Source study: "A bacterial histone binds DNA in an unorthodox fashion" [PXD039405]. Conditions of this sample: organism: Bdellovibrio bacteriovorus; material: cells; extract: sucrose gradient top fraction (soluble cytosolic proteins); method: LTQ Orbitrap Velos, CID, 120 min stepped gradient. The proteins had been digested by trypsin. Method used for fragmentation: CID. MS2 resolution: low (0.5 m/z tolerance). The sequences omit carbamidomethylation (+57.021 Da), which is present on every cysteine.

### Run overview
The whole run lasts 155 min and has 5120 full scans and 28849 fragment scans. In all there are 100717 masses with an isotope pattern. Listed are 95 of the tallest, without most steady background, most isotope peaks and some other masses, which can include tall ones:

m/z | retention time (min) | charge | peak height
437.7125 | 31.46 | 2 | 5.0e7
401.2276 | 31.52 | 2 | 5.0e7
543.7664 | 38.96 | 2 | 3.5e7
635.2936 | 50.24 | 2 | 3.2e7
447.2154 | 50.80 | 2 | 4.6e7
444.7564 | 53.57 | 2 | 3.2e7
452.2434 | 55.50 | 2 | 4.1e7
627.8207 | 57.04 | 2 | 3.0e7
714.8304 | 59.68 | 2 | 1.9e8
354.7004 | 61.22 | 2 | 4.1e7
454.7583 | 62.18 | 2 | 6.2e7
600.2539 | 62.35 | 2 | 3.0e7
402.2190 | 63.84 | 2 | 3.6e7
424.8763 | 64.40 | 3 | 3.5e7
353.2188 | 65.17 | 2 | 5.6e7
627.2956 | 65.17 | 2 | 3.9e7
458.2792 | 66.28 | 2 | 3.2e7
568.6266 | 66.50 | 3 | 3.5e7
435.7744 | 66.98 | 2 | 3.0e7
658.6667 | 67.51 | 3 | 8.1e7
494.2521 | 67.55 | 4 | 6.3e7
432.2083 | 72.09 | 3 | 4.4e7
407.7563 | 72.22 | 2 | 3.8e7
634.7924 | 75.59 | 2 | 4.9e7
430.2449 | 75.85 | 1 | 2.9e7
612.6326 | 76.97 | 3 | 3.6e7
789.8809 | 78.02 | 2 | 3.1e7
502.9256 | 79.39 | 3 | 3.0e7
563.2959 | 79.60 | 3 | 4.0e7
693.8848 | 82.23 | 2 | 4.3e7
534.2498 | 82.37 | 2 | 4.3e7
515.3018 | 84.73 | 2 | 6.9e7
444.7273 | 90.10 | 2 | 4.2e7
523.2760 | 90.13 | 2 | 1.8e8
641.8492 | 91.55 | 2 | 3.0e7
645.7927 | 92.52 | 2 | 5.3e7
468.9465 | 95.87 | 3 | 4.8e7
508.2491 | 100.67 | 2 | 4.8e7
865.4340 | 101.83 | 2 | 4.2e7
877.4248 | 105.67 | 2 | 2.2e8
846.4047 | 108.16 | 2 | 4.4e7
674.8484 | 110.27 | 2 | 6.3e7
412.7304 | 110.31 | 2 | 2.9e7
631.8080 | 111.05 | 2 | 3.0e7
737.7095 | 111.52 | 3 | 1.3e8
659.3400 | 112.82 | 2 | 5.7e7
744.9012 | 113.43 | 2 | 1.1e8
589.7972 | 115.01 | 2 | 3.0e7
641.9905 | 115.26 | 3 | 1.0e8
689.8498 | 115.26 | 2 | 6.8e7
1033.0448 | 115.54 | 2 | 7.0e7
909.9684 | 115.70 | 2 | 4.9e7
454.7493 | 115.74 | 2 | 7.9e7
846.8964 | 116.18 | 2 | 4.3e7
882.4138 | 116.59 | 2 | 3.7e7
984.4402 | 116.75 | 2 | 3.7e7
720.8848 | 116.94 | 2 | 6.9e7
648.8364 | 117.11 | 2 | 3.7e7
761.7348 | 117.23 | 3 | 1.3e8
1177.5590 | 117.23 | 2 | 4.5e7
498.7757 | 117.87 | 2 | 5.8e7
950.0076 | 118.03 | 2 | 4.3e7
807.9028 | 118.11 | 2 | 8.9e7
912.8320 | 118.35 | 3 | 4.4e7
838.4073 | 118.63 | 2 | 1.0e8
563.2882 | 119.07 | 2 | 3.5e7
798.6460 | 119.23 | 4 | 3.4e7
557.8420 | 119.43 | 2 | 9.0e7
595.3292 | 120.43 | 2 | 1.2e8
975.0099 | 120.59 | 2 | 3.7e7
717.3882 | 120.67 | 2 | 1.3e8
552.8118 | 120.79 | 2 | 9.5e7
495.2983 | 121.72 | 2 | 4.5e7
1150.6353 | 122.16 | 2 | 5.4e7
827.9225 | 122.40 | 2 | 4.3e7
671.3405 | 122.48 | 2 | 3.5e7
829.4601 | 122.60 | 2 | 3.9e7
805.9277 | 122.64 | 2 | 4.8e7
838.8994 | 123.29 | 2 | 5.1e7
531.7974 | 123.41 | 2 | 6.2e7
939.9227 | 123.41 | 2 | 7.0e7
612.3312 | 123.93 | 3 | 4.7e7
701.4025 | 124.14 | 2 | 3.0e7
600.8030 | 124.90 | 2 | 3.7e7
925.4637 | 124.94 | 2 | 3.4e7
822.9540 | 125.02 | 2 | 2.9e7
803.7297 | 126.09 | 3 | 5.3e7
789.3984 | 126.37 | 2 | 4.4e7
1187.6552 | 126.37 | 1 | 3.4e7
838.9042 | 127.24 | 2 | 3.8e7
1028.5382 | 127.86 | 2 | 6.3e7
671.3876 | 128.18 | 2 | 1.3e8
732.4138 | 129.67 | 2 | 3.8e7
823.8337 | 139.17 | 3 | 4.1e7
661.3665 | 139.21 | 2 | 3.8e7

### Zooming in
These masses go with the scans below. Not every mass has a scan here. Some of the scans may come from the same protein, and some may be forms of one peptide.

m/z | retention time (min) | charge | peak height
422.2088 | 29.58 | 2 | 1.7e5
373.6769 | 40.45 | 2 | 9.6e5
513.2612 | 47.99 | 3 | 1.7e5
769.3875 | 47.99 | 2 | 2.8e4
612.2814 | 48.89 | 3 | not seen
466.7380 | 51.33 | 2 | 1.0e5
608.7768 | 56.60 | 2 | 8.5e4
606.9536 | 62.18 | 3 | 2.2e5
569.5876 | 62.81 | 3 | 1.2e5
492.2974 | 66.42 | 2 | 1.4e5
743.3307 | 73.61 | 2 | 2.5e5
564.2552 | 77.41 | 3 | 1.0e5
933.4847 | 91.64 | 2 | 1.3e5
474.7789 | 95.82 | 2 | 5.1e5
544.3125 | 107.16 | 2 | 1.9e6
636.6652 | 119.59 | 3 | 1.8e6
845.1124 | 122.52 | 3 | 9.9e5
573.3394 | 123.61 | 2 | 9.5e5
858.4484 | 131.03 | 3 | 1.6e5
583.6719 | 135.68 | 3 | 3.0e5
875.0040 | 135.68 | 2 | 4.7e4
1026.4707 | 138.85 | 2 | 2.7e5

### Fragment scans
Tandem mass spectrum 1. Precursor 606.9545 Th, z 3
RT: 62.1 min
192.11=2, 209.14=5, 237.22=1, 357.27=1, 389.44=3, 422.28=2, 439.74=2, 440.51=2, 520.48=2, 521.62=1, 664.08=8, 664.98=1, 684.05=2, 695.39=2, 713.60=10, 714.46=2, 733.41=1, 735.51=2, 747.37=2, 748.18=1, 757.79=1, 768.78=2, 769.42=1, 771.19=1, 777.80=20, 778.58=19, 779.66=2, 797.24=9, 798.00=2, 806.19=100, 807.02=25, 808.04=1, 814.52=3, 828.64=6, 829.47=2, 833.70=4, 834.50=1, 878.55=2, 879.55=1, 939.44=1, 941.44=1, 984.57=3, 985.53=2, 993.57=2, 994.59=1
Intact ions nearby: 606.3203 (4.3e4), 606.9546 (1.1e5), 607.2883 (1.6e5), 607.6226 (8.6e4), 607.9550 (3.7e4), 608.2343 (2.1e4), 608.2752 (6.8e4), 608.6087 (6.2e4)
Fragment ions: 192.11 is b2-NH3+; 209.14 is b2+; 389.44 is y6++; 439.74 is y7++; 695.39 is b6+; 797.24 is y13-H2O++; 806.19 is y13++; 878.55 is y7+; 879.55 is y7+ 13C; 941.44 is b8+; 993.57 is y8+; 994.59 is y8+ 13C
Matches:
1. AHPFNQMDTPEEFKK (0.99)

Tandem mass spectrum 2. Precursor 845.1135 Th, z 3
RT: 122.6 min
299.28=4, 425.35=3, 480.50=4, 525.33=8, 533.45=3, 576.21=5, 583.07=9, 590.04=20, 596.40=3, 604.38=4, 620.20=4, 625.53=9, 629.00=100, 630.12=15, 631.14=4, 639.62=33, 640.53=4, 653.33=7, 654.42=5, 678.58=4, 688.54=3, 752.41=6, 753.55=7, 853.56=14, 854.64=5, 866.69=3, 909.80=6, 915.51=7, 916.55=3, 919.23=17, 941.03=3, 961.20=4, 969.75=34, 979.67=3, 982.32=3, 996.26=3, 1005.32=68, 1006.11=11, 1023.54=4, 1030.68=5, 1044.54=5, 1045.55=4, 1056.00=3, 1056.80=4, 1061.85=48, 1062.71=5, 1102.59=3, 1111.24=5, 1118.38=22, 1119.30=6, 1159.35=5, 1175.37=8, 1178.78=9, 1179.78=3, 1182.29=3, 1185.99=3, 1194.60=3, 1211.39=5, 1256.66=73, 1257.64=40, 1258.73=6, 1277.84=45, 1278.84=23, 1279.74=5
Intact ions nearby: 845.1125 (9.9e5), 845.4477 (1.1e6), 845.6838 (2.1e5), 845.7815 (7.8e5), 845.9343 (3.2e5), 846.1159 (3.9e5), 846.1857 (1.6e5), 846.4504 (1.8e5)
Fragment ions: 299.28 is b3+; 525.33 is b5+; 533.45 is b10++; 590.04 is b11++; 596.40 is b6+; 629.00 is y10++; 639.62 is b12++; 653.33 is y5+; 678.58 is y11++; 752.41 is y6+; 853.56 is b8+; 854.64 is b8+ 13C; 915.51 is y7+; 916.55 is y7+ 13C; 919.23 is y15++; 941.03 is b17++; 969.75 is y16++; 1005.32 is y17++; 1044.54 is y8+; 1045.55 is y8+ 13C; 1056.00 is b19++; 1061.85 is y18++; 1118.38 is y19++; 1178.78 is b11+; 1179.78 is b11+ 13C; 1182.29 is y20++; 1256.66 is y10+; 1257.64 is y10+ 13C; 1277.84 is b12+; 1278.84 is b12+ 13C
Matches:
1. LGQLLATRPDLVPDEYVTEFEK (0.99)

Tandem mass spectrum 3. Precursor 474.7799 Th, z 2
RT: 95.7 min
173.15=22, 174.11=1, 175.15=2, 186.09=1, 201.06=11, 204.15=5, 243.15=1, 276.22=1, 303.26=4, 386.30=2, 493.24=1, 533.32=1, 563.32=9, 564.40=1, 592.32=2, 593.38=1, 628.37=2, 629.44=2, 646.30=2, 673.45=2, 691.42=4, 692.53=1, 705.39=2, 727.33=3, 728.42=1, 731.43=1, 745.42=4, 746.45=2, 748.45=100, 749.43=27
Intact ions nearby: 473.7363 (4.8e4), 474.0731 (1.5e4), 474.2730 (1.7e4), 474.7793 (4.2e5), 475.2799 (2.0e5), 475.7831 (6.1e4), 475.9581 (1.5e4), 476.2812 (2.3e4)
Fragment ions: 173.15 is a2+; 201.06 is b2+; 204.15 is y2+; 303.26 is y3+; 533.32 is b5+; 563.32 is y5+; 564.40 is y5+ 13C; 628.37 is b6-H2O+; 646.30 is b6+; 673.45 is y6-H2O+; 691.42 is y6+; 692.53 is y6+ 13C; 727.33 is b7-H2O+; 745.42 is b7+; 746.45 is b7+ 13C; 748.45 is y7+; 749.43 is y7+ 13C
Matches:
1. SIGQFLVGK (0.99)

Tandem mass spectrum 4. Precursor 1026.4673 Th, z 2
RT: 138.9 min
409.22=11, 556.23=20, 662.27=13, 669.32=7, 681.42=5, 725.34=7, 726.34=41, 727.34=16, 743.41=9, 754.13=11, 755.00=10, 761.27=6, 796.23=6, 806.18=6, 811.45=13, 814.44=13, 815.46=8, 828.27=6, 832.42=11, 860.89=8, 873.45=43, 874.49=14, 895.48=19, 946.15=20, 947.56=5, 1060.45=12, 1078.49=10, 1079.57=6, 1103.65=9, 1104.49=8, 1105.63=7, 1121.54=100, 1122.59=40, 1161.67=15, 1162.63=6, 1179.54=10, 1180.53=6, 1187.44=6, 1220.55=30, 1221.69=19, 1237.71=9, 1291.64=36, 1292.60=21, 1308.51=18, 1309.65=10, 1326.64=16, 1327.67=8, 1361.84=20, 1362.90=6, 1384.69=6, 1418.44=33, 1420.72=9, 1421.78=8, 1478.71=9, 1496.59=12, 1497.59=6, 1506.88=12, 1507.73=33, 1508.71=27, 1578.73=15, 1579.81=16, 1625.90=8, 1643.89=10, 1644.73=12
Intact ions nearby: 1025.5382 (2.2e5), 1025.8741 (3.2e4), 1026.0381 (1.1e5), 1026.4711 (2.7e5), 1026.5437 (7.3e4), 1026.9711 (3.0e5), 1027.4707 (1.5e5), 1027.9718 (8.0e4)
Fragment ions: 409.22 is y3+; 556.23 is y4+; 669.32 is y5+; 726.34 is y6+; 727.34 is y6+ 13C; 743.41 is b8-H2O+; 761.27 is b8+; 832.42 is b9+; 873.45 is y7+; 874.49 is y7+ 13C; 1060.45 is b11-H2O+; 1078.49 is b11+; 1079.57 is b11+ 13C; 1121.54 is y9+; 1122.59 is y9+ 13C; 1179.54 is b12+; 1180.53 is b12+ 13C; 1220.55 is y10+; 1221.69 is y10+ 13C; 1291.64 is y11+; 1292.60 is y11+ 13C; 1308.51 is b13-H2O+; 1309.65 is b13-H2O+ 13C; 1326.64 is b13+; 1327.67 is b13+ 13C; 1420.72 is y12+; 1421.78 is y12+ 13C; 1478.71 is b15-H2O+; 1496.59 is b15+; 1497.59 is b15+ 13C; 1507.73 is y13+; 1508.71 is y13+ 13C; 1578.73 is y14+; 1579.81 is y14+ 13C; 1625.90 is b16-H2O+; 1643.89 is b16+; 1644.73 is b16+ 13C
Matches:
1. DDGSVASEAVFTFGLFDM[Oxidation]K (0.99)

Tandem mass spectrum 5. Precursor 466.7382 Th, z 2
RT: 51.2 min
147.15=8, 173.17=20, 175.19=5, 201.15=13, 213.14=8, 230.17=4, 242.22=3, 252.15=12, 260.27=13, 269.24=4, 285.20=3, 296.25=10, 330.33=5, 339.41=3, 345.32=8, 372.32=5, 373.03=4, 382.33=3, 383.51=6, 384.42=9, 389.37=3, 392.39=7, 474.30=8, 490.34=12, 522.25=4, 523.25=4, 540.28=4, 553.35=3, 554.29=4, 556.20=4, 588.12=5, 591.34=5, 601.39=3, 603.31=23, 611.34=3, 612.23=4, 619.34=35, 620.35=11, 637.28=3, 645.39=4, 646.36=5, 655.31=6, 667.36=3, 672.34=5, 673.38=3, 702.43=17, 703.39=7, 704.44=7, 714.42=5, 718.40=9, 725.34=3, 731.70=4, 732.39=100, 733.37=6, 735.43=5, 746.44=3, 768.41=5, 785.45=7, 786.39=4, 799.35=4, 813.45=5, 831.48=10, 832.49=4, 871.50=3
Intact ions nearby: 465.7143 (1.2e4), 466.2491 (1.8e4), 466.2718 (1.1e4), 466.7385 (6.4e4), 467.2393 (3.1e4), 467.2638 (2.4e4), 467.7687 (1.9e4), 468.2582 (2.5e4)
Fragment ions: 173.17 is a2+; 175.19 is y1+; 201.15 is b2+; 330.33 is b3+; 345.32 is y3+; 474.30 is y4+; 603.31 is y5+; 645.39 is b6+; 714.42 is y6-H2O+; 732.39 is y6+; 733.37 is y6+ 13C
Matches:
1. SIEEEGLR (0.98)

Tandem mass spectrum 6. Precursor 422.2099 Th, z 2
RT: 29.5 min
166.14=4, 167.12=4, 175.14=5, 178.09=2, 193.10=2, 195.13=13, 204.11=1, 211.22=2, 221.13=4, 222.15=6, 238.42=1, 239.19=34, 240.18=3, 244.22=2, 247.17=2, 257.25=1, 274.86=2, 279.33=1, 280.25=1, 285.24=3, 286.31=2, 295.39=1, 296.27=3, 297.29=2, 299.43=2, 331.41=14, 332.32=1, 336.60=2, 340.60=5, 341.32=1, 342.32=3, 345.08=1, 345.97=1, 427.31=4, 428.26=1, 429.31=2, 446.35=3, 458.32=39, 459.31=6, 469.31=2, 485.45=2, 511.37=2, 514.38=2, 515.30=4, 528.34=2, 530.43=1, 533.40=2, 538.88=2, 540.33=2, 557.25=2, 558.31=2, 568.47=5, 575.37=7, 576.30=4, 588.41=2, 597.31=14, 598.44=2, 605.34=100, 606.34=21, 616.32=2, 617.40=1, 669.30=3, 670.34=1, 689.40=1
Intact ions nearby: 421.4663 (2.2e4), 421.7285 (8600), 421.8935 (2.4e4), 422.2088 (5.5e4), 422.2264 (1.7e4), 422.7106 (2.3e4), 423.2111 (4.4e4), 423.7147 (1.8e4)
Fragment ions: 175.14 is y1+; 221.13 is b2-H2O+; 239.19 is b2+; 458.32 is y4+; 459.31 is y4+ 13C; 605.34 is y5+; 606.34 is y5+ 13C; 669.30 is b6+; 670.34 is b6+ 13C
Matches:
1. THFGPER (0.90)

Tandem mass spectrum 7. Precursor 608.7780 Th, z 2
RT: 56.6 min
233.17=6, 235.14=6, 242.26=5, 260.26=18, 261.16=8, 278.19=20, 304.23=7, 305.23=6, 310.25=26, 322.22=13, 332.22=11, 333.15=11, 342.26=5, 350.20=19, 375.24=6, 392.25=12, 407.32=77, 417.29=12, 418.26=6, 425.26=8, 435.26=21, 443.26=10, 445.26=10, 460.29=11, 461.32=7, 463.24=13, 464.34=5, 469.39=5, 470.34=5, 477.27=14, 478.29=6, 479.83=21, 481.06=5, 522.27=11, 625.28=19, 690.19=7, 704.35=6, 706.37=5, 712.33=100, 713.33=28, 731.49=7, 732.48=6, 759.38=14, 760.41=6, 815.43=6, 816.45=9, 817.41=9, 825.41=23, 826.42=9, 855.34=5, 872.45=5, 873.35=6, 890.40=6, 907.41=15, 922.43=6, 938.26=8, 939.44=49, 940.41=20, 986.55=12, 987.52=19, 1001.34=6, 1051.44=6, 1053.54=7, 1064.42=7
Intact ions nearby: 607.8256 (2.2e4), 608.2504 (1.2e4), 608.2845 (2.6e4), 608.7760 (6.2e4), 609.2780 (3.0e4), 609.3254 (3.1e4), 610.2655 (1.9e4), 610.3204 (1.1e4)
Fragment ions: 260.26 is b2-H2O+; 278.19 is b2+; 310.25 is y2+; 375.24 is b3-NH3+; 392.25 is b3+; 425.26 is y3+; 470.34 is y8++; 477.27 is a4+; 625.28 is y5+; 704.35 is b6-NH3+; 712.33 is y6+; 713.33 is y6+ 13C; 825.41 is y7+; 826.42 is y7+ 13C; 890.40 is b8-NH3+; 907.41 is b8+; 922.43 is y8-NH3+; 939.44 is y8+; 940.41 is y8+ 13C; 1053.54 is y9+
Matches:
1. YNNLSEADYK (0.99)

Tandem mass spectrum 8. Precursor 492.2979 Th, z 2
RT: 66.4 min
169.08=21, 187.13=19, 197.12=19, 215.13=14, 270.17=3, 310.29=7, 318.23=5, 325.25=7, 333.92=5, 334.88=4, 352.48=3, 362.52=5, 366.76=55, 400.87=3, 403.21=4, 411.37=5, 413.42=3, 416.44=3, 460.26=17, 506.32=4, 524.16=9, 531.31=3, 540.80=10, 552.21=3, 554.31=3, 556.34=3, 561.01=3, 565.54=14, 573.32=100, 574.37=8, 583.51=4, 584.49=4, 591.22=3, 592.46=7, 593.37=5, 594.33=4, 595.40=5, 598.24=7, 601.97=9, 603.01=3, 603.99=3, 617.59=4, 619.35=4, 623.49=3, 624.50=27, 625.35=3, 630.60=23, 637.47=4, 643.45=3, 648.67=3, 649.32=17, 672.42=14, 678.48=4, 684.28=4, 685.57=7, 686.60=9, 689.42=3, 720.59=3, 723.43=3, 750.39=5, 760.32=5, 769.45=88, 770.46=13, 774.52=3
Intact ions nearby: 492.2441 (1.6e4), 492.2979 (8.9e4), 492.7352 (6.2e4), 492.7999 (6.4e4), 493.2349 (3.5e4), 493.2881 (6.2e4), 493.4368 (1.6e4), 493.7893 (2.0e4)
Fragment ions: 187.13 is a2+; 197.12 is b2-H2O+; 215.13 is b2+; 403.21 is y3+; 411.37 is b4+; 460.26 is y4+; 506.32 is b5-H2O+; 556.34 is y5-NH3+; 573.32 is y5+; 574.37 is y5+ 13C; 672.42 is y6+; 769.45 is y7+; 770.46 is y7+ 13C
Matches:
1. TLPVLGQQK (0.99)

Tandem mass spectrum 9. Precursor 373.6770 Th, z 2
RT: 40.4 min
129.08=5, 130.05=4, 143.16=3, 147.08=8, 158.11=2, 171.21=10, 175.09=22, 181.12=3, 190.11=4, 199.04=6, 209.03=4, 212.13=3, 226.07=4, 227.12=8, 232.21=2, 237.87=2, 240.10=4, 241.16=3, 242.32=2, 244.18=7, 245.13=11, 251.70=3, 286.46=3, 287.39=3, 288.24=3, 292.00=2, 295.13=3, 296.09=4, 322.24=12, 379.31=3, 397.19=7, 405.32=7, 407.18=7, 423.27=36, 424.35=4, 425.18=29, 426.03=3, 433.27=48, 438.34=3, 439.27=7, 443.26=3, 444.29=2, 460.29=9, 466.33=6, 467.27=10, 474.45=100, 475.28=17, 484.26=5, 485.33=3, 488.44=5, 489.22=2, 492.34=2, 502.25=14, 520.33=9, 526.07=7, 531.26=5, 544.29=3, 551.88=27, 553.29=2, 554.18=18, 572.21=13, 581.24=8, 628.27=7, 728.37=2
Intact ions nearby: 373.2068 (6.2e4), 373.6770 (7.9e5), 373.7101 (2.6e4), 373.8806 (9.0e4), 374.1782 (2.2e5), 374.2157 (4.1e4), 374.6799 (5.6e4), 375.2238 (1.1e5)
Fragment ions: 158.11 is y1-NH3+; 175.09 is y1+; 199.04 is a2+; 209.03 is b2-H2O+; 227.12 is b2+; 232.21 is y2+; 296.09 is b3-H2O+; 433.27 is y4+; 502.25 is y5-H2O+; 520.33 is y5+; 544.29 is a6+; 554.18 is b6-H2O+; 572.21 is b6+
Matches:
1. EPSSNGR (0.45)

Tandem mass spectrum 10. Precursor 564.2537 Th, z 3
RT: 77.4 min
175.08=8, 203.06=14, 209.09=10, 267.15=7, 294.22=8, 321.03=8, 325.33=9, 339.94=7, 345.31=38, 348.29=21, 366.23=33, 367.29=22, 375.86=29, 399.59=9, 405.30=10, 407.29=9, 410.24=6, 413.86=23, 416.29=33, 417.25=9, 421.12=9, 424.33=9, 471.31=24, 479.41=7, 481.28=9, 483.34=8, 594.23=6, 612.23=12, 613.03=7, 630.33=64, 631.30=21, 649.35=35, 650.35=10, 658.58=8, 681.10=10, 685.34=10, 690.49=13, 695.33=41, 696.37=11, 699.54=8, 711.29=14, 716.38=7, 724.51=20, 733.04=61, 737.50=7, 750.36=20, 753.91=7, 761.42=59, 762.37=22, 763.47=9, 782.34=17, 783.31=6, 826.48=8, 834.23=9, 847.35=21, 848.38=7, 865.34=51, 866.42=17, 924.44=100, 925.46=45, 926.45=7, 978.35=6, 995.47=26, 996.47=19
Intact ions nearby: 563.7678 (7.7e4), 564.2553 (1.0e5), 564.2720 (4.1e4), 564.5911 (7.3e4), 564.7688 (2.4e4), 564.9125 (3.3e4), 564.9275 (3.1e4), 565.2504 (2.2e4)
Compared with scan 1, this peptide measures about 128.10 Da lighter. Recurring here: that scan's b2+ and b6+. Moved by the same mass, divided by the ion's charge: scan 1's y6++ to 325.33 (y5++ here), y7+ to 750.36 (y6+ here), y7++ to 375.86 (y6++ here), y8+ to 865.34 (y7+ here).
Fragment ions: 209.09 is b2+; 294.22 is y2+; 325.33 is y5++; 348.29 is b6++; 375.86 is y6++; 413.86 is b7++; 424.33 is y7-H2O++; 471.31 is b8++; 649.35 is y5+; 650.35 is y5+ 13C; 690.49 is b12-H2O++; 695.33 is b6+; 696.37 is b6+ 13C; 699.54 is b12++; 750.36 is y6+; 826.48 is b7+; 847.35 is y7-H2O+; 865.34 is y7+; 866.42 is y7+ 13C
Matches:
1. AHPFNQMDTPEEFK (0.90)

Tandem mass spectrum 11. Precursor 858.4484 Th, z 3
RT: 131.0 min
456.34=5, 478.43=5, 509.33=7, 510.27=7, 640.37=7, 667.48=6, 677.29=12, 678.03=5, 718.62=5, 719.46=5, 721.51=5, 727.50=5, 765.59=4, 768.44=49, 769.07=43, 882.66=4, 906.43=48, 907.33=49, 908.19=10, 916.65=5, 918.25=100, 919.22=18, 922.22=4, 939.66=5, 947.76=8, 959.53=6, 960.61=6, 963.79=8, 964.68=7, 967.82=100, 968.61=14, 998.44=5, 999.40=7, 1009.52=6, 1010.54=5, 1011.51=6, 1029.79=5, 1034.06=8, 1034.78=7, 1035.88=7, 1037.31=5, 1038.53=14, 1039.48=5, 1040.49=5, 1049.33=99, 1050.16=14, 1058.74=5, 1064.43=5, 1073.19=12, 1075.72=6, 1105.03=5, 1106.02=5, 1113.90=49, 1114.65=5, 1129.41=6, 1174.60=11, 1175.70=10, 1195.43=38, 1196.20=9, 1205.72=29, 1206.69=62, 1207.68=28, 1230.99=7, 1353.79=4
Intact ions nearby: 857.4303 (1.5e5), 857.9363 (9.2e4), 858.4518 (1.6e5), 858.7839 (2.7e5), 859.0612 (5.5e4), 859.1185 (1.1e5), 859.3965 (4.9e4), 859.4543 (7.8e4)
Fragment ions: 478.43 is y4+; 640.37 is b5+; 768.44 is y13++; 918.25 is y16++; 967.82 is y17++; 1038.53 is b9+; 1039.48 is b9+ 13C; 1049.33 is y18++; 1075.72 is y9+; 1113.90 is y19++; 1195.43 is y20++
Matches:
1. LAYEYVDLAPFTDRVNIDIFAK (0.85)
2. LAYEYVDLAPFTDRVNIDLFAK (0.15)

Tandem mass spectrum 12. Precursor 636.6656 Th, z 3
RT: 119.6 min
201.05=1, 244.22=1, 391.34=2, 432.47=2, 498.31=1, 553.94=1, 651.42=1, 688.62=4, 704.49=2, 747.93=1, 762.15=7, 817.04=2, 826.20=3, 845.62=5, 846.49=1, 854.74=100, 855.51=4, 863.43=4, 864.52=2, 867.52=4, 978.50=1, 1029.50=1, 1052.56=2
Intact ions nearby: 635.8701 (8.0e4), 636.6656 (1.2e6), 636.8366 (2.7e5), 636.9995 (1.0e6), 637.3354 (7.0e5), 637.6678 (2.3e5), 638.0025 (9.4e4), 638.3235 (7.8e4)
Fragment ions: 651.42 is y5+; 688.62 is y12++; 762.15 is y13++; 826.20 is y14++; 854.74 is y15++; 863.43 is y7+; 864.52 is y7+ 13C; 978.50 is y8+
Matches:
1. SIGQFLVGKDPDIFDEK (0.99)

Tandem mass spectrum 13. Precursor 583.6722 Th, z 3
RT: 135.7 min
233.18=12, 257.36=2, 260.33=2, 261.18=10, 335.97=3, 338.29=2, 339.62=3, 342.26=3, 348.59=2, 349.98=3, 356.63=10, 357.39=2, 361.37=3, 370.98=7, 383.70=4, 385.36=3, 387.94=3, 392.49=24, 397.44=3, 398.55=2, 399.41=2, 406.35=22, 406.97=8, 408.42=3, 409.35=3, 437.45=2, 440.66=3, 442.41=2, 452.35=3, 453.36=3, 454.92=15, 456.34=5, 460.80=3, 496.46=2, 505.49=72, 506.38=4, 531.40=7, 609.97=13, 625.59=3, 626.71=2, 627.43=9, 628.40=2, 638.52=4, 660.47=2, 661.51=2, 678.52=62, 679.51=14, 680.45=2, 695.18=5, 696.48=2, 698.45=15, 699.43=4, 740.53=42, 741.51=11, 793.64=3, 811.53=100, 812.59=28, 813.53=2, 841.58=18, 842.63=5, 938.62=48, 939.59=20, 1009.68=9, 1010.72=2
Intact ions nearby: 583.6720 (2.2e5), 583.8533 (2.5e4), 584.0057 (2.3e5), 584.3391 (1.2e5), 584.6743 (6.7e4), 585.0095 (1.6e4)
Fragment ions: 260.33 is y2+; 361.37 is y3+; 385.36 is b3+; 406.35 is b7++; 454.92 is b8++; 505.49 is y9++; 531.40 is y5+; 627.43 is b5+; 628.40 is b5+ 13C; 638.52 is b11++; 660.47 is y6-H2O+; 678.52 is y6+; 679.51 is y6+ 13C; 695.18 is b12++; 740.53 is b6+; 741.51 is b6+ 13C; 811.53 is b7+; 812.59 is b7+ 13C; 841.58 is y7+; 842.63 is y7+ 13C; 938.62 is y8+; 939.59 is y8+ 13C; 1009.68 is y9+; 1010.72 is y9+ 13C
Matches:
1. DLRELIAPYFGLTLK (0.99)

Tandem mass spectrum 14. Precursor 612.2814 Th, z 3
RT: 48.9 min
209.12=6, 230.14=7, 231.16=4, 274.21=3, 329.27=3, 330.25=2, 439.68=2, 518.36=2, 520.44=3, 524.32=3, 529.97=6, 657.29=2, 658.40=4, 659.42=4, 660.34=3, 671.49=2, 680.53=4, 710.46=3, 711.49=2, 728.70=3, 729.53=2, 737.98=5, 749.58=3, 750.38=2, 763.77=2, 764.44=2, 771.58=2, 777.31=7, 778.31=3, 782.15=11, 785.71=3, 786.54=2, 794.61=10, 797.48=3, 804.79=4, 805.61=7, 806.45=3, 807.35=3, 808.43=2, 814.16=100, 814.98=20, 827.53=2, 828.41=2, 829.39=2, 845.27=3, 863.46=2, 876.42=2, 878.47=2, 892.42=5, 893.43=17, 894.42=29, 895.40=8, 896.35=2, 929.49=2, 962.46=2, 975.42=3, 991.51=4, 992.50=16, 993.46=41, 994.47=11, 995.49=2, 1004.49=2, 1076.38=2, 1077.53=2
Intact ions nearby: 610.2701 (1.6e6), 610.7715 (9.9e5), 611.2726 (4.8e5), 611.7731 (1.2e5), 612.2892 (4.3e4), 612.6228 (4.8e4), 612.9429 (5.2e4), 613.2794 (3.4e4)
Compared with scan 1, this peptide measures about 15.98 Da heavier. Shared peaks include that scan's b2+, y7+ and y8+. Shifted by that mass, divided by the ion's charge: scan 1's y13++ to 814.16.
Fragment ions: 209.12 is b2+; 680.53 is y5+; 777.31 is y6+; 778.31 is y6+ 13C; 814.16 is y13++; 878.47 is y7+; 993.46 is y8+; 994.47 is y8+ 13C
Matches:
1. AHPFNQM[Oxidation]DTPEEFKK (0.80)

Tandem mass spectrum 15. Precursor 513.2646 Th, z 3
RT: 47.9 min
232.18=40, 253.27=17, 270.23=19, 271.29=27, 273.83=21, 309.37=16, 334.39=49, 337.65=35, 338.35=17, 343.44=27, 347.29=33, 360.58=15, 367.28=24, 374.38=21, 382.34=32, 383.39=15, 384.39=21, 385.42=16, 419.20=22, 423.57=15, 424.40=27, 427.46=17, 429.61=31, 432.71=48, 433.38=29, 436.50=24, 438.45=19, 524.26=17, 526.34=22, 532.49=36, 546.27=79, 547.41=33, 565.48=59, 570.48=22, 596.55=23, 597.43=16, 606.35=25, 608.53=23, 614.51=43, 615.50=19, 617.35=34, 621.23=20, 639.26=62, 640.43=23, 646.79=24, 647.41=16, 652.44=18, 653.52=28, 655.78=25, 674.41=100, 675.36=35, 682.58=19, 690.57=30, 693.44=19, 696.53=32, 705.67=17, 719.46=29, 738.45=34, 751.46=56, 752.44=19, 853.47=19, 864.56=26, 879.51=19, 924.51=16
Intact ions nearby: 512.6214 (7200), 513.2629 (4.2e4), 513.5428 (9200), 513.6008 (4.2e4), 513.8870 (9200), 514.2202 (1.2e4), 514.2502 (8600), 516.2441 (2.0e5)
Fragment ions: 232.18 is y2+; 273.83 is y5++; 309.37 is y6++; 347.29 is y3+; 367.28 is b8-H2O++; 432.71 is b9++; 524.26 is b5+; 532.49 is b12++; 546.27 is y5+; 547.41 is y5+ 13C; 596.55 is b13++; 617.35 is y6+; 652.44 is b7+; 674.41 is y7+; 675.36 is y7+ 13C; 682.58 is b15++; 690.57 is y14++; 751.46 is b8+; 752.44 is b8+ 13C; 864.56 is b9+
Matches:
1. SAVEHGAVLGAAQDGR (0.99)

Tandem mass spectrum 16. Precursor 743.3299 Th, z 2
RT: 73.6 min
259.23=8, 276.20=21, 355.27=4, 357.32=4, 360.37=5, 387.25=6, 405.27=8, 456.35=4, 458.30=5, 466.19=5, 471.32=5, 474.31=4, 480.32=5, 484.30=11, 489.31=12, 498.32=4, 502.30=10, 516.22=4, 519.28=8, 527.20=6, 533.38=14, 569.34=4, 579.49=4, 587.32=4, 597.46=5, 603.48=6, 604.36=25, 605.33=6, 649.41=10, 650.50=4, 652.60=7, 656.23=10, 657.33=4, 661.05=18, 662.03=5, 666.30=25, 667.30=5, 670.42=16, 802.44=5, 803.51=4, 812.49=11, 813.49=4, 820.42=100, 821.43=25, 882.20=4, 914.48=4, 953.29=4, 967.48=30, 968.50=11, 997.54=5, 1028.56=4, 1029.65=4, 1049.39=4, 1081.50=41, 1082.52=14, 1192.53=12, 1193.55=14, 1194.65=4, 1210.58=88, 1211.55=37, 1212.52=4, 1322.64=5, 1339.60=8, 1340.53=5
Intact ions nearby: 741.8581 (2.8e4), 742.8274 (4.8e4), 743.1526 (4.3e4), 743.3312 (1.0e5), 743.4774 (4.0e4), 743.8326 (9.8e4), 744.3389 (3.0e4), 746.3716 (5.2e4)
Fragment ions: 259.23 is b2-NH3+; 276.20 is b2+; 360.37 is y3+; 387.25 is b3-H2O+; 405.27 is b3+; 471.32 is y4-H2O+; 484.30 is y8++; 489.31 is y4+; 502.30 is b4-NH3+; 519.28 is b4+; 587.32 is y5-NH3+; 604.36 is y5+; 605.33 is y5+ 13C; 649.41 is b5-NH3+; 650.50 is b5-NH3+ 13C; 661.05 is y11-H2O++; 666.30 is b5+; 667.30 is b5+ 13C; 802.44 is y7-H2O+; 820.42 is y7+; 821.43 is y7+ 13C; 967.48 is y8+; 968.50 is y8+ 13C; 997.54 is b8+; 1081.50 is y9+; 1082.52 is y9+ 13C; 1192.53 is y10-H2O+; 1193.55 is y10-NH3+; 1194.65 is y10-NH3+ 13C; 1210.58 is y10+; 1211.55 is y10+ 13C; 1322.64 is b11-NH3+; 1339.60 is b11+; 1340.53 is b11+ 13C
Matches:
1. FQENFSEDENVK (0.99)

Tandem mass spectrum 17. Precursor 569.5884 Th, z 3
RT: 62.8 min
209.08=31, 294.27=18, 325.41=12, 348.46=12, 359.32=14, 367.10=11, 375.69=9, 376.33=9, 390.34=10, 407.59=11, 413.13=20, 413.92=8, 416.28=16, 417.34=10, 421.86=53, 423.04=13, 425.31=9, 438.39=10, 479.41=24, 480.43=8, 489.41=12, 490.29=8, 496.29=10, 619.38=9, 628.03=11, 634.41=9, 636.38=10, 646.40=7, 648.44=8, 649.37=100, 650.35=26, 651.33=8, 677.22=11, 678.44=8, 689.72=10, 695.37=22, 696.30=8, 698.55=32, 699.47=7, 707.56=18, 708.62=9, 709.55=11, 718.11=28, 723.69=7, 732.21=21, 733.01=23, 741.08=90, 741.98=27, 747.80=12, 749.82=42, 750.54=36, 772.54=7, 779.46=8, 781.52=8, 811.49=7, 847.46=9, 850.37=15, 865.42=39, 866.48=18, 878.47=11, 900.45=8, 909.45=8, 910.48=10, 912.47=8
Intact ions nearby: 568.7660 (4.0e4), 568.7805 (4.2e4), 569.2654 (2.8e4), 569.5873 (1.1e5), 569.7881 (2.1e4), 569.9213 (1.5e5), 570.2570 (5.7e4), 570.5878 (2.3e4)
Relative to scan 10, the neutral mass is about 16.00 Da heavier. Shared peaks include scan 10's b2+, b6+, b6++, y2+, y5+, y5++, y6+ and y7+. Moved by the same mass, divided by the ion's charge: that scan's b7++ to 421.86, b8++ to 479.41, b12++ to 707.56.
Fragment ions: 209.08 is b2+; 294.27 is y2+; 325.41 is y5++; 348.46 is b6++; 421.86 is b7++; 479.41 is b8++; 628.03 is y10++; 649.37 is y5+; 650.35 is y5+ 13C; 695.37 is b6+; 696.30 is b6+ 13C; 698.55 is b12-H2O++; 707.56 is b12++; 741.08 is y12-H2O++; 749.82 is y12++; 750.54 is y6+; 865.42 is y7+; 866.48 is y7+ 13C
Matches:
1. AHPFNQM[Oxidation]DTPEEFK (0.99)

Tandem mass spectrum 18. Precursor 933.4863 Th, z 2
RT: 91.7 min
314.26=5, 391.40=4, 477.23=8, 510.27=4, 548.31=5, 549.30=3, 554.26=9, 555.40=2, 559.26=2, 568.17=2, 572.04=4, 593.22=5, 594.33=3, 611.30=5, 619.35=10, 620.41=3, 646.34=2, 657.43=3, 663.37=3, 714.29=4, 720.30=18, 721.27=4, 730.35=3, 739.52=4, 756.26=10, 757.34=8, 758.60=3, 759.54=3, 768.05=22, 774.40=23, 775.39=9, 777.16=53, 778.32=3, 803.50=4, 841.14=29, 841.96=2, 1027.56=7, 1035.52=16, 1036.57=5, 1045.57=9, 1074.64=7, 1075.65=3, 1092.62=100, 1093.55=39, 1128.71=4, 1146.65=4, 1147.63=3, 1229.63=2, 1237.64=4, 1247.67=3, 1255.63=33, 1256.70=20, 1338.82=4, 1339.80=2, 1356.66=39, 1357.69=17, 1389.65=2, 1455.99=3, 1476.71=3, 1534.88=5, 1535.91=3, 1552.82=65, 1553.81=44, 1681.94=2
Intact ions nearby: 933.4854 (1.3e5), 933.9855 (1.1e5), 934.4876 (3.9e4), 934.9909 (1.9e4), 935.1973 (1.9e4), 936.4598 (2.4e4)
Fragment ions: 314.26 is b3+; 477.23 is y5+; 510.27 is b5+; 548.31 is y6+; 593.22 is b6-H2O+; 611.30 is b6+; 619.35 is y7+; 620.41 is y7+ 13C; 720.30 is y8+; 721.27 is y8+ 13C; 756.26 is b7-H2O+; 768.05 is y16-H2O++; 774.40 is b7+; 775.39 is b7+ 13C; 777.16 is y16++; 841.14 is y17++; 1027.56 is b10-H2O+; 1035.52 is y11+; 1036.57 is y11+ 13C; 1045.57 is b10+; 1074.64 is y12-H2O+; 1092.62 is y12+; 1093.55 is y12+ 13C; 1146.65 is b11+; 1147.63 is b11+ 13C; 1229.63 is b12-H2O+; 1237.64 is y13-H2O+; 1247.67 is b12+; 1255.63 is y13+; 1256.70 is y13+ 13C; 1338.82 is y14-H2O+; 1339.80 is y14-H2O+ 13C; 1356.66 is y14+; 1357.69 is y14+ 13C; 1389.65 is b14+; 1476.71 is b15+; 1534.88 is y16-H2O+; 1535.91 is y16-H2O+ 13C; 1552.82 is y16+; 1553.81 is y16+ 13C
Matches:
1. GQQPVTYGTLTTAASTAAK (0.99)

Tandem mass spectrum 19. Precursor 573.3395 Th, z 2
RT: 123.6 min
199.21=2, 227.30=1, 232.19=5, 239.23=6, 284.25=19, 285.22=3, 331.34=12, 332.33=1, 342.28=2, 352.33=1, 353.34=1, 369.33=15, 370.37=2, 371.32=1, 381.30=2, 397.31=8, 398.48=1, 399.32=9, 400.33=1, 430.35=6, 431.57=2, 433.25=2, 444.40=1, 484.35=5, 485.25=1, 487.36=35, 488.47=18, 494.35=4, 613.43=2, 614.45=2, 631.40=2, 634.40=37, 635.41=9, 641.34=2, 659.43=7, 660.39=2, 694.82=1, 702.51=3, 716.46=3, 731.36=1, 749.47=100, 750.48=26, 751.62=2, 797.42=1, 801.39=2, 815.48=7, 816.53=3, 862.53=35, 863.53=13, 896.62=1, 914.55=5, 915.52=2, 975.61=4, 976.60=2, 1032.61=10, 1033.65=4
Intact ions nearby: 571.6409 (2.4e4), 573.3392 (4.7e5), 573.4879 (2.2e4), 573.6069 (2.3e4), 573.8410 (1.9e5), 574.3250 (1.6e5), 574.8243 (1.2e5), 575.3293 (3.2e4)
Fragment ions: 232.19 is y2+; 284.25 is b3+; 331.34 is y3+; 369.33 is a4+; 397.31 is b4+; 398.48 is b4+ 13C; 430.35 is y4+; 484.35 is a5+; 487.36 is y5+; 494.35 is b5-H2O+; 631.40 is a6+; 634.40 is y6+; 635.41 is y6+ 13C; 659.43 is b6+; 660.39 is b6+ 13C; 716.46 is b7+; 749.47 is y7+; 750.48 is y7+ 13C; 815.48 is b8+; 816.53 is b8+ 13C; 862.53 is y8+; 863.53 is y8+ 13C; 914.55 is b9+; 915.52 is b9+ 13C; 975.61 is y9+; 976.60 is y9+ 13C; 1032.61 is y10+; 1033.65 is y10+ 13C
Matches:
1. IGLIDFGVVGR (0.99)

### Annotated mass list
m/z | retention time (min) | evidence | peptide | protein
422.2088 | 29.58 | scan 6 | THFGPER | aarF
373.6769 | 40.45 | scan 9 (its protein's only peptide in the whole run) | EPSSNGR (only a guess) | SH3b domain-containing protein (A0A162GB02), if the peptide is right (rests on one peptide)
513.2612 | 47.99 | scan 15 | SAVEHGAVLGAAQDGR | ytfG
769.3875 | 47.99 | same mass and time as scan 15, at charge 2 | SAVEHGAVLGAAQDGR | ytfG
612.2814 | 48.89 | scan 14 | AHPFNQM[Oxidation]DTPEEFKK (uncertain) | maiA, if the peptide is right
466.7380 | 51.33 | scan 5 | SIEEEGLR | hyuB
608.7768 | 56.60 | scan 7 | YNNLSEADYK | ytfG
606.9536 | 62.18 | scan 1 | AHPFNQMDTPEEFKK | maiA
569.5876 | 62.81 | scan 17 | AHPFNQM[Oxidation]DTPEEFK | maiA
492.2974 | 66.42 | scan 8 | TLPVLGQQK | hyuB
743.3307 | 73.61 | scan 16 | FQENFSEDENVK | aarF
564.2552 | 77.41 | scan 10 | AHPFNQMDTPEEFK | maiA
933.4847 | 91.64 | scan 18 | GQQPVTYGTLTTAASTAAK | hyuB
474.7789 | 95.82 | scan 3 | SIGQFLVGK | Uncharacterized protein (Q6MLQ1)
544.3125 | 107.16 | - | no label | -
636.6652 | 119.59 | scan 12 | SIGQFLVGKDPDIFDEK | Uncharacterized protein (Q6MLQ1)
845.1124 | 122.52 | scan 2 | LGQLLATRPDLVPDEYVTEFEK | aarF
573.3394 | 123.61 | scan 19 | IGLIDFGVVGR | aarF
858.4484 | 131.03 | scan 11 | LAYEYVDLAPFTDRVNIDIFAK | aarF
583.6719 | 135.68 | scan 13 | DLRELIAPYFGLTLK | aarF
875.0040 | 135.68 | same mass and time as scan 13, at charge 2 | DLRELIAPYFGLTLK | aarF
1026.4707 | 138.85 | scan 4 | DDGSVASEAVFTFGLFDM[Oxidation]K | Thioesterase (Q6MIP9)

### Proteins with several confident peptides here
- Scans 1, 10 and 17: 2 peptides of Maleylacetoacetate isomerase / glutathione S-transferase (maiA, Q6MR10). These scans cover residues 212-226 of its 226 residues. Scan 14 may belong here too.
- Scans 2, 6, 11, 13, 16 and 19: 6 peptides of Gene product involved in ubiquinone production (aarF, Q6MQN8). These scans cover residues 30-51, 173-184, 259-269, 293-329 and 392-398 of its 510 residues.
- Scans 3 and 12: 2 peptides of Uncharacterized protein (Bd1956, Q6MLQ1). These scans cover residues 6-22 of its 64 residues.
- Scans 5, 8 and 18: 3 peptides of N-methylhydantoinase B (hyuB, Q6MP11). These scans cover residues 34-52, 104-111 and 437-445 of its 466 residues.
- Scans 7 and 15: 2 peptides of Putative oxidoreductase (ytfG, Q6MJ77). These scans cover residues 151-166 and 219-228 of its 283 residues.